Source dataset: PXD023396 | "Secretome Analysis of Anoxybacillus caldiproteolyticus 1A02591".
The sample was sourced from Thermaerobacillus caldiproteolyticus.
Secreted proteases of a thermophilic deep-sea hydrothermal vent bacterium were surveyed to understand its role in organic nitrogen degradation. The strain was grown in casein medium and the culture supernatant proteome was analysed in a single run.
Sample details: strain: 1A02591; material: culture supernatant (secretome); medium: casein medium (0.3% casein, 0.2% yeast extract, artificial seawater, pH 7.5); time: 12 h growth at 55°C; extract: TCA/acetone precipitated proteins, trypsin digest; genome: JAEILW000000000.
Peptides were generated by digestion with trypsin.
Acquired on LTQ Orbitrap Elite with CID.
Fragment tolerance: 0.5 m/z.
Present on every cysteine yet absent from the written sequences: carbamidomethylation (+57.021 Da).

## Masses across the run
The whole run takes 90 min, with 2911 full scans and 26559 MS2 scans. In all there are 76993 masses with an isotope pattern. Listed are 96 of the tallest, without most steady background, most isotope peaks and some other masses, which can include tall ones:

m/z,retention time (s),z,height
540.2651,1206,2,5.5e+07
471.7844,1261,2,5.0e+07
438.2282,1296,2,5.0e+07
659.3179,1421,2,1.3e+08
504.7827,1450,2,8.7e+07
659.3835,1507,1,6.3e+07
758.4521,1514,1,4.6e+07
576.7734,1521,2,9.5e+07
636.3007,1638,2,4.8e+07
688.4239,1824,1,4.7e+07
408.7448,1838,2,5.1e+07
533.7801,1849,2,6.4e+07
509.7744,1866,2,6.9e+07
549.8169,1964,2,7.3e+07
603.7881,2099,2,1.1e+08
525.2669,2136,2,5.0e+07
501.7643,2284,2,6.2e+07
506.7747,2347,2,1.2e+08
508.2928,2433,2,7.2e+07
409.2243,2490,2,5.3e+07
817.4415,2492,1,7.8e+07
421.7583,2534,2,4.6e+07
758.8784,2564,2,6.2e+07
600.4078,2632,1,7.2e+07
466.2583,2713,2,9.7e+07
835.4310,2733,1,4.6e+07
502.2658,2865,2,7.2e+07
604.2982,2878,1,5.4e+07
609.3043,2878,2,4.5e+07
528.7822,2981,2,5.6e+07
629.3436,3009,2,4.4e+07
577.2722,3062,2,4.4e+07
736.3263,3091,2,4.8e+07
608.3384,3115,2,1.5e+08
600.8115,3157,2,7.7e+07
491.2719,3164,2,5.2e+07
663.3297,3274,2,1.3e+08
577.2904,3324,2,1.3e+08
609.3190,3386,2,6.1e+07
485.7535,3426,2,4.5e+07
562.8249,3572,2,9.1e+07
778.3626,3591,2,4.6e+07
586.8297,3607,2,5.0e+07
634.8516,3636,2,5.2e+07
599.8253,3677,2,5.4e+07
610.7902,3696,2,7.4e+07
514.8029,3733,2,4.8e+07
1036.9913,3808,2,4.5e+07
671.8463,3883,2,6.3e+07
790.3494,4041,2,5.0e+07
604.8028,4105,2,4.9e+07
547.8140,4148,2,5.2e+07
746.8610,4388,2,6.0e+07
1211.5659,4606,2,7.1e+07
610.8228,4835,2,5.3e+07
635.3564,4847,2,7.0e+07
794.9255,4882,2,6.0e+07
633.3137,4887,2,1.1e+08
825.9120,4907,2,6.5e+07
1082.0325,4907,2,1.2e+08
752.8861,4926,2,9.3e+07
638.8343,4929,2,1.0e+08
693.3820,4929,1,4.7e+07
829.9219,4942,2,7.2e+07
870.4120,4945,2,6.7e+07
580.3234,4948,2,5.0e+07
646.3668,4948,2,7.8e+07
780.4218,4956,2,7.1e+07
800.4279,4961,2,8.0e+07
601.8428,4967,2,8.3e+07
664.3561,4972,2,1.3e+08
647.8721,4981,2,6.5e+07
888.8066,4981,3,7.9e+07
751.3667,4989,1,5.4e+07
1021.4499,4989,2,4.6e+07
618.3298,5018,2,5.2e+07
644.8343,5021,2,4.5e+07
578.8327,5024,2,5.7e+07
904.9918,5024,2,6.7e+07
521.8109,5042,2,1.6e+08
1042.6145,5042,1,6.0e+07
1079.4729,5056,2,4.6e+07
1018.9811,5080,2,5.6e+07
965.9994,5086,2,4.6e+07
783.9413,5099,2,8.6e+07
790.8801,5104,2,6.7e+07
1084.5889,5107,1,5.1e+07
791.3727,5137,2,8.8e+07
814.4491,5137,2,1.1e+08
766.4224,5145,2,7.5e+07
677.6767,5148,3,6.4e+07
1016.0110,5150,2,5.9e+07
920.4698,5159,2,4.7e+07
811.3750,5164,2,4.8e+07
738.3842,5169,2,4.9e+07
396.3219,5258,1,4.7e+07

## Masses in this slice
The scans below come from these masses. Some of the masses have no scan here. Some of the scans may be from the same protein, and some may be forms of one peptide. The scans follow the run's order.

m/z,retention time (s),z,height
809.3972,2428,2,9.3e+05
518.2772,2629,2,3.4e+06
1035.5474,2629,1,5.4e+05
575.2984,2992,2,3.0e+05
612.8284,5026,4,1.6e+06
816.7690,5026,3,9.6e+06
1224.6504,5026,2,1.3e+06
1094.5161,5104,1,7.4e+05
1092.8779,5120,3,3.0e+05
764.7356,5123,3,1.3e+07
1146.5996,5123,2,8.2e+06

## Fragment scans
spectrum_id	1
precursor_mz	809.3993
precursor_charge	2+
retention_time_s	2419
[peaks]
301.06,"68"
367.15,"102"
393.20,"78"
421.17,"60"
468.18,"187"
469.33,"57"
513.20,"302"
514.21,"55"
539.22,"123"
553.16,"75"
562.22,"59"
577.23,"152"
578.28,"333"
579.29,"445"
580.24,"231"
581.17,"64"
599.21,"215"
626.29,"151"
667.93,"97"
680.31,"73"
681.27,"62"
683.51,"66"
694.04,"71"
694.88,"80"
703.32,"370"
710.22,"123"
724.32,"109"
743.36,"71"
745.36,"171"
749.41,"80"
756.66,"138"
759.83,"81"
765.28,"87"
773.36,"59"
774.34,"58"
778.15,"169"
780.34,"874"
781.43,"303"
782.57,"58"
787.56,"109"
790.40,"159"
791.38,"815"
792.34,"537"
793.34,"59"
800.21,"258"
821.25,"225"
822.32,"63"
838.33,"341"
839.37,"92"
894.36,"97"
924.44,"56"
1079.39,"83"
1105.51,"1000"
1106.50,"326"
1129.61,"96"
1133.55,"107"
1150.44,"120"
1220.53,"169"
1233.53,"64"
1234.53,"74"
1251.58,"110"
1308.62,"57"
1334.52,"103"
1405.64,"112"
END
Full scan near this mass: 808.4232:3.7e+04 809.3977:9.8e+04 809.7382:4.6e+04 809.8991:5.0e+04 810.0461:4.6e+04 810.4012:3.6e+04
Best match: VLANDPNNPGSATGKY [almost certain]
Marked peaks:
| m/z | ion |
|---|---|
| 367.15 | y3 |
| 468.18 | y4 |
| 469.33 | y4 isotope |
| 513.20 | b5 |
| 514.21 | b5 isotope |
| 539.22 | y5 |
| 553.16 | y11++ |
| 626.29 | y6 |
| 667.93 | y13++ |
| 703.32 | y14++ |
| 724.32 | b7 |
| 759.83 | y15++ |
| 780.34 | y8 |
| 781.43 | y8 isotope |
| 800.21 | prec-H2O++ |
| 821.25 | b8-NH3 |
| 822.32 | b8-NH3 isotope |
| 838.33 | b8 |
| 839.37 | b8 isotope |
| 894.36 | y9 |
| 1079.39 | b11 |
| 1105.51 | y11 |
| 1106.50 | y11 isotope |
| 1133.55 | b12-NH3 |
| 1150.44 | b12 |
| 1220.53 | y12 |
| 1233.53 | b13-H2O |
| 1234.53 | b13-NH3 |
| 1251.58 | b13 |
| 1308.62 | b14 |
| 1334.52 | y13 |
| 1405.64 | y14 |

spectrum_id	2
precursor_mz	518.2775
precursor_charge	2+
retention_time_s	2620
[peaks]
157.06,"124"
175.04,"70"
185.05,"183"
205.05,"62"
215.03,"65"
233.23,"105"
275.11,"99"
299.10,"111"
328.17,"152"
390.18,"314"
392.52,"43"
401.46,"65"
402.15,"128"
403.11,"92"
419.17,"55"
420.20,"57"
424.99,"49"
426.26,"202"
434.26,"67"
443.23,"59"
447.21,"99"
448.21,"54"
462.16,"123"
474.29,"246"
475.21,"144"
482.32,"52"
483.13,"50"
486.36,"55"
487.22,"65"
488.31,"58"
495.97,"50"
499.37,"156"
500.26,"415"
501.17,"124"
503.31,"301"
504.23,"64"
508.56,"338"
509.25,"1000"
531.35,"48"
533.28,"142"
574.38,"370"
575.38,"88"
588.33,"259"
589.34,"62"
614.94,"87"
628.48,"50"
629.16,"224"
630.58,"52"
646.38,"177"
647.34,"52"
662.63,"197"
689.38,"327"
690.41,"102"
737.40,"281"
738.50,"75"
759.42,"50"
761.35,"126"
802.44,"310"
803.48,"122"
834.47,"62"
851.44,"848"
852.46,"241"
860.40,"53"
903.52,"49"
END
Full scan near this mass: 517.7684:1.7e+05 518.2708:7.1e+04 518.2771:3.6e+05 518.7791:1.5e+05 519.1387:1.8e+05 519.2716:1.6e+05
Best match: AINYAIDQK [almost certain]
Marked peaks:
| m/z | ion |
|---|---|
| 157.06 | a2 |
| 185.05 | b2 |
| 275.11 | y2 |
| 299.10 | b3 |
| 390.18 | y3 |
| 426.26 | y7++ |
| 434.26 | a4 |
| 462.16 | b4 |
| 486.36 | y4-NH3 |
| 503.31 | y4 |
| 504.23 | y4 isotope |
| 509.25 | prec-H2O++ |
| 533.28 | b5 |
| 574.38 | y5 |
| 575.38 | y5 isotope |
| 628.48 | b6-H2O |
| 646.38 | b6 |
| 647.34 | b6 isotope |
| 737.40 | y6 |
| 738.50 | y6 isotope |
| 761.35 | b7 |
| 834.47 | y7-NH3 |
| 851.44 | y7 |
| 852.46 | y7 isotope |

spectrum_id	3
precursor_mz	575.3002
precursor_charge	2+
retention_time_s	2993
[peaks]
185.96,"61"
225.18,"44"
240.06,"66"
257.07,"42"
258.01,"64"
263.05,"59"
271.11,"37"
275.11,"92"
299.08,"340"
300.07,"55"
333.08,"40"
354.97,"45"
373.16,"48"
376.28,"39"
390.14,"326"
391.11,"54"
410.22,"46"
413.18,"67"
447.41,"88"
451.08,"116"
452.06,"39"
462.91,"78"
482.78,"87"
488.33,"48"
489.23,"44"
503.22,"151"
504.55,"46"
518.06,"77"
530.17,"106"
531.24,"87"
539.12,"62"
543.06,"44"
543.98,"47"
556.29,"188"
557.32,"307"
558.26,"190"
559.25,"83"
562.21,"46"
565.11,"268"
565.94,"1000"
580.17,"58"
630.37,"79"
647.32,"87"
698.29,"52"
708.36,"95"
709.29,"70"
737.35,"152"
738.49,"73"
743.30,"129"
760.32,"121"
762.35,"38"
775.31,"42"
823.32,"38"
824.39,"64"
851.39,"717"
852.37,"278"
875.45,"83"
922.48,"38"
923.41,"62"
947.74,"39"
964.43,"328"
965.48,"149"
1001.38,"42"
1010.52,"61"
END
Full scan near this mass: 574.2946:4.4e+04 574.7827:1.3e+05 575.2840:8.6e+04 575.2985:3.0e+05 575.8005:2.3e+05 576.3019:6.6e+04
Compared with scan 2, this peptide measures about 114.05 Da heavier. The peaks in common include scan 2's y2, y3, y4, y6 and y7. Moved by the same mass: that scan's b2 to 299.08 (b3 here), b3 to 413.18 (b4 here), b5 to 647.32 (b6 here), b6 to 760.32 (b7 here), b7 to 875.45 (b8 here).
Best match: NAINYAIDQK [almost certain]
Marked peaks:
| m/z | ion |
|---|---|
| 185.96 | b2 |
| 257.07 | y2-H2O |
| 258.01 | y2-NH3 |
| 271.11 | a3 |
| 275.11 | y2 |
| 299.08 | b3 |
| 373.16 | y3-NH3 |
| 390.14 | y3 |
| 391.11 | y3 isotope |
| 413.18 | b4 |
| 482.78 | y8++ |
| 503.22 | y4 |
| 556.29 | y5-H2O |
| 565.94 | prec-H2O++ |
| 647.32 | b6 |
| 737.35 | y6 |
| 738.49 | y6 isotope |
| 743.30 | b7-NH3 |
| 760.32 | b7 |
| 851.39 | y7 |
| 852.37 | y7 isotope |
| 875.45 | b8 |
| 964.43 | y8 |
| 965.48 | y8 isotope |

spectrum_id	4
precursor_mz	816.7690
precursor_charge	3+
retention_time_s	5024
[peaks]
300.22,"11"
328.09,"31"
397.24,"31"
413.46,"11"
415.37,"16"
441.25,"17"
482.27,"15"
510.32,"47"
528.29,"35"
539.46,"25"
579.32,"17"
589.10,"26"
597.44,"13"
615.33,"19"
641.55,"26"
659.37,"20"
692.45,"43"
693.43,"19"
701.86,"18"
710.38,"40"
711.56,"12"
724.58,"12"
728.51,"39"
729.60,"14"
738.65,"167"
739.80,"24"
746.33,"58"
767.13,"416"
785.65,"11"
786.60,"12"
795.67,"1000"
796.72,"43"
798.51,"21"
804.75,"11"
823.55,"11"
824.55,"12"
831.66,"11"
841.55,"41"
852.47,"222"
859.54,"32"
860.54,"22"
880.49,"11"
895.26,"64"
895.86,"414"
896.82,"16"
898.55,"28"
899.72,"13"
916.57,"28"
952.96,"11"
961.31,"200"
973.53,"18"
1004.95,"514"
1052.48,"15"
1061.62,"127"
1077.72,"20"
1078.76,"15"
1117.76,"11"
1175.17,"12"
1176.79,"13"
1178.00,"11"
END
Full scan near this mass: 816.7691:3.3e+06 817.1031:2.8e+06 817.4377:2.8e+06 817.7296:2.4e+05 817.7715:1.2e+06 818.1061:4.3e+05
Best match: VDIISMSLGGPSDVPELHQAVKR [almost certain]
Marked peaks:
| m/z | ion |
|---|---|
| 328.09 | b3 |
| 510.32 | b5-H2O |
| 528.29 | b5 |
| 539.46 | y9++ |
| 589.10 | y10++ |
| 728.51 | b7-H2O |
| 729.60 | b7-H2O isotope |
| 738.65 | y13++ or y6 |
| 746.33 | b7 |
| 767.13 | y14++ |
| 795.67 | y15++ |
| 841.55 | b8-H2O |
| 859.54 | b8 |
| 860.54 | b8 isotope |
| 895.86 | y17++ |
| 898.55 | b9-H2O |
| 899.72 | b9-H2O isotope |
| 916.57 | b9 |
| 961.31 | y18++ |
| 1004.95 | y19++ |
| 1077.72 | y9 |
| 1078.76 | y9 isotope |

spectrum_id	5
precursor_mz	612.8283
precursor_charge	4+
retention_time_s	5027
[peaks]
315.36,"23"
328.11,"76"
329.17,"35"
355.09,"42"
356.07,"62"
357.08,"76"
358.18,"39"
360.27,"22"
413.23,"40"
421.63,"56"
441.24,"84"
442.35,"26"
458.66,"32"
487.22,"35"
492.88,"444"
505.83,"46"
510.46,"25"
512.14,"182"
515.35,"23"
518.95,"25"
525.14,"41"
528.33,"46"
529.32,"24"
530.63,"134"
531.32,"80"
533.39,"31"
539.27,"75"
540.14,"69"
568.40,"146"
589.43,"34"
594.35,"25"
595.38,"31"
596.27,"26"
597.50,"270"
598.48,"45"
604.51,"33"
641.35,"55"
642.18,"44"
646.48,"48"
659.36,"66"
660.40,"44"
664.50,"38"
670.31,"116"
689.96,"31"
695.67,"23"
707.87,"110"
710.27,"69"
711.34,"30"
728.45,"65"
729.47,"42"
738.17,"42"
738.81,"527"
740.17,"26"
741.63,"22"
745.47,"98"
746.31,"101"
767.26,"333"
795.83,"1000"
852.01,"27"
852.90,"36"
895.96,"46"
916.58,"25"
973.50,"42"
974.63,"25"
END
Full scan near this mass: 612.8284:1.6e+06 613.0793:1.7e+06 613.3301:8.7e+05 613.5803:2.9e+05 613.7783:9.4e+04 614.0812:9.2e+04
The same neutral mass as scan 4, at another charge and at about the same time. Recurring here: that scan's b3, b5, b7, y14++ and y15++.
Best match: VDIISMSLGGPSDVPELHQAVKR [almost certain]
Marked peaks:
| m/z | ion |
|---|---|
| 328.11 | b3 |
| 441.24 | b4 |
| 442.35 | b4 isotope |
| 492.88 | y13+++ |
| 528.33 | b5 |
| 530.63 | y15+++ |
| 568.40 | y16+++ |
| 597.50 | y17+++ |
| 646.48 | y11++ |
| 659.36 | b6 |
| 670.31 | y19+++ |
| 689.96 | y12++ |
| 707.87 | y20+++ |
| 738.81 | y13++ |
| 745.47 | y21+++ |
| 746.31 | b7 |
| 767.26 | y14++ |
| 795.83 | y15++ |
| 852.01 | y16++ |
| 973.50 | b10 |
| 974.63 | b10 isotope |

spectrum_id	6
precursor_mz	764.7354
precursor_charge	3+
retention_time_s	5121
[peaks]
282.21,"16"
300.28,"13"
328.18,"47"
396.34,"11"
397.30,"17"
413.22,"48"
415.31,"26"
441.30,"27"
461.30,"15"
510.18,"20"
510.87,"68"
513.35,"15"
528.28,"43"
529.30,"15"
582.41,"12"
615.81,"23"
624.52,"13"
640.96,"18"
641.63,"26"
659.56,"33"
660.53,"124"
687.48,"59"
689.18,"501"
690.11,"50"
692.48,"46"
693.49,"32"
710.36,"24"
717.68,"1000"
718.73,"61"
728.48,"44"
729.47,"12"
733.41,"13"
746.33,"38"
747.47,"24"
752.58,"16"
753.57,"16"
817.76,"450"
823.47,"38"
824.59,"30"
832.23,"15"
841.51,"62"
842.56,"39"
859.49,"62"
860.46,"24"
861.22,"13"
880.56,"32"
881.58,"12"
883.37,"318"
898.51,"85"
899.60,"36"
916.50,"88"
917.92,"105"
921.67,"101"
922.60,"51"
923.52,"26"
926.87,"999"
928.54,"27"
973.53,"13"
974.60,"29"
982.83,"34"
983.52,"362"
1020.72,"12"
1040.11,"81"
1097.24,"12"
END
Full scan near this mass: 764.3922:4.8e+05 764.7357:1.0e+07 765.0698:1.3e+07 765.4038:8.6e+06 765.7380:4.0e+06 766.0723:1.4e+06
Against scan 5, this peptide measures about 156.10 Da lighter. Shared peaks include scan 5's b3, b4, b5 and b7. Moved by the same mass, divided by the ion's charge: that scan's y13++ to 660.53 (y12++ here), y14++ to 689.18 (y13++ here), y15++ to 717.68 (y14++ here).
Best match: VDIISMSLGGPSDVPELHQAVK [almost certain]
Marked peaks:
| m/z | ion |
|---|---|
| 328.18 | b3 |
| 441.30 | b4 |
| 528.28 | b5 |
| 529.30 | b5 isotope |
| 660.53 | y12++ |
| 689.18 | y13++ |
| 717.68 | y14++ |
| 746.33 | b7 |
| 817.76 | y16++ |
| 841.51 | b8-H2O |
| 842.56 | b8-H2O isotope |
| 859.49 | b8 |
| 860.46 | b8 isotope |
| 883.37 | y17++ |
| 898.51 | b9-H2O |
| 899.60 | b9-H2O isotope |
| 916.50 | b9 |
| 917.92 | y18-NH3++ or y18-H2O++ |
| 921.67 | y8 |
| 922.60 | y8 isotope |
| 926.87 | y18++ |

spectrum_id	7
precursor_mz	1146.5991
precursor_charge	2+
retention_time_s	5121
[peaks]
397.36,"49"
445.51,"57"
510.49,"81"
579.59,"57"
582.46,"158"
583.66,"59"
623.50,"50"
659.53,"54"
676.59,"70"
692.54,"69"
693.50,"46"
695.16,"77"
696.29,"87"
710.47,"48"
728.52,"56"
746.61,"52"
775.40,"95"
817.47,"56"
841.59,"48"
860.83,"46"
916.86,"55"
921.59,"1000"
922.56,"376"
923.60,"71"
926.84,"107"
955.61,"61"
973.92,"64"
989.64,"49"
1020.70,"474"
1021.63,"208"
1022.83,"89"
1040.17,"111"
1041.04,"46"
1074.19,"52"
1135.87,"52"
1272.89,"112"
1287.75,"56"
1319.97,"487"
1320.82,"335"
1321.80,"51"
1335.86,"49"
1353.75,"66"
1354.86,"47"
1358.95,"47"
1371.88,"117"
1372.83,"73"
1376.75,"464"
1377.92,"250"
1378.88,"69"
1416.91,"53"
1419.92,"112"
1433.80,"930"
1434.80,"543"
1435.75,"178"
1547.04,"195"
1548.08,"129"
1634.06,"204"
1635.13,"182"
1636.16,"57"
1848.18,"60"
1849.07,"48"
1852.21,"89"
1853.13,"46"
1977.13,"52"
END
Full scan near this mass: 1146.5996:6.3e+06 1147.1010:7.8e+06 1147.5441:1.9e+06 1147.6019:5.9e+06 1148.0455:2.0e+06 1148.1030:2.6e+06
The same neutral mass as scan 6, in a different charge state and at about the same time. Recurring here: that scan's b7, b9, y8 and y18++.
Best match: VDIISMSLGGPSDVPELHQAVK [almost certain]
Marked peaks:
| m/z | ion |
|---|---|
| 445.51 | y4 |
| 510.49 | b5-H2O |
| 582.46 | y5 |
| 583.66 | y5 isotope |
| 659.53 | b6 |
| 728.52 | b7-H2O |
| 746.61 | b7 |
| 841.59 | b8-H2O |
| 916.86 | b9 |
| 921.59 | y8 |
| 922.56 | y8 isotope |
| 926.84 | y18++ |
| 955.61 | b10-H2O |
| 1020.70 | y9 |
| 1021.63 | y9 isotope |
| 1135.87 | y10 |
| 1272.89 | b13 |
| 1319.97 | y12 |
| 1320.82 | y12 isotope |
| 1353.75 | b14-H2O |
| 1354.86 | b14-H2O isotope |
| 1358.95 | y13-H2O |
| 1371.88 | b14 |
| 1372.83 | b14 isotope |
| 1376.75 | y13 |
| 1377.92 | y13 isotope |
| 1416.91 | y14-NH3 |
| 1433.80 | y14 |
| 1434.80 | y14 isotope |
| 1547.04 | y15 |
| 1548.08 | y15 isotope |
| 1634.06 | y16 |
| 1635.13 | y16 isotope |
| 1848.18 | b18 |
| 1849.07 | b18 isotope |
| 1852.21 | y18 |
| 1853.13 | y18 isotope |

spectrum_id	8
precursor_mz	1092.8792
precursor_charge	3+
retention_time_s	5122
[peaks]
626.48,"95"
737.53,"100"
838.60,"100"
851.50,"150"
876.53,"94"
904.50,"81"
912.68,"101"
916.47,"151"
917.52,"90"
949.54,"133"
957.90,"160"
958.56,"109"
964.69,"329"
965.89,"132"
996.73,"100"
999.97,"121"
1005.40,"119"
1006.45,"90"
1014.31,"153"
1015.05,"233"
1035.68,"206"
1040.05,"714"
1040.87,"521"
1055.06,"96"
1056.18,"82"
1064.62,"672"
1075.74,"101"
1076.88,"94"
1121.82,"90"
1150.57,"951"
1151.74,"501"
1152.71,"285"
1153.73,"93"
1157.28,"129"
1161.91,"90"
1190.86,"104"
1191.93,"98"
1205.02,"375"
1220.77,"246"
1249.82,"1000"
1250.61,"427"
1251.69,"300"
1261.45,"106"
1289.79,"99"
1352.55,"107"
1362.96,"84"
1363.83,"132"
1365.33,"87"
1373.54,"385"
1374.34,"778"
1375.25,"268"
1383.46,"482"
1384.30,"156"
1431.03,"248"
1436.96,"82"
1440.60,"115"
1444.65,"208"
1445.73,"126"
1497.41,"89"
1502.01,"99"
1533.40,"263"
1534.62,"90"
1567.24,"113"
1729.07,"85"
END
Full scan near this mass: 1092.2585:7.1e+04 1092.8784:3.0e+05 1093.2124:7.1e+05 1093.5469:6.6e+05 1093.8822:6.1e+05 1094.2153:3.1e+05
Relative to scan 3, the neutral mass is about 2127.03 Da heavier. Recurring here: that scan's y6, y7 and y8.
Best match: VLANDPNNPGSATGKYEWIVN(+0.98)AINYAIDQK [almost certain]
Marked peaks:
| m/z | ion |
|---|---|
| 737.53 | y6 |
| 838.60 | b8 |
| 851.50 | y7 |
| 964.69 | y8 |
| 965.89 | y8 isotope |
| 1035.68 | y9 |
| 1121.82 | b21++ |
| 1150.57 | y10 or b12 |
| 1157.28 | b22++ |
| 1249.82 | y11 |
| 1352.55 | b25++ |
| 1362.96 | y12 |
| 1436.96 | b15 |
| 1440.60 | y26++ |
| 1444.65 | b27++ |
| 1497.41 | y27++ |
| 1502.01 | b28++ |
| 1729.07 | b17 |

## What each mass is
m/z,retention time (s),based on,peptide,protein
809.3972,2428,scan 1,VLANDPNNPGSATGKY,Major intracellular serine protease (A0A7V9Z9R1)
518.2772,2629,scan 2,AINYAIDQK,Major intracellular serine protease (A0A7V9Z9R1)
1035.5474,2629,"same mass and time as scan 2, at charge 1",AINYAIDQK,Major intracellular serine protease (A0A7V9Z9R1)
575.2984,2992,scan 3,NAINYAIDQK,Major intracellular serine protease (A0A7V9Z9R1)
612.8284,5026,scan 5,VDIISMSLGGPSDVPELHQAVKR,Major intracellular serine protease (A0A7V9Z9R1)
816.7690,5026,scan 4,VDIISMSLGGPSDVPELHQAVKR,Major intracellular serine protease (A0A7V9Z9R1)
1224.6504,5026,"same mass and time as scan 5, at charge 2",VDIISMSLGGPSDVPELHQAVKR,Major intracellular serine protease (A0A7V9Z9R1)
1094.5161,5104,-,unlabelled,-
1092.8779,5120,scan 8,VLANDPNNPGSATGKYEWIVN(+0.98)AINYAIDQK,Major intracellular serine protease (A0A7V9Z9R1)
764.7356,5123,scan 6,VDIISMSLGGPSDVPELHQAVK,Major intracellular serine protease (A0A7V9Z9R1)
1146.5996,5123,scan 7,VDIISMSLGGPSDVPELHQAVK,Major intracellular serine protease (A0A7V9Z9R1)

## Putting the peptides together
- Scans 1, 2, 3, 4, 5, 6, 7 and 8: 6 peptides of Major intracellular serine protease (HNR31_003402, A0A7V9Z9R1, Thermaerobacillus caldiproteolyticus). These scans cover residues 118-170 of its 324 residues.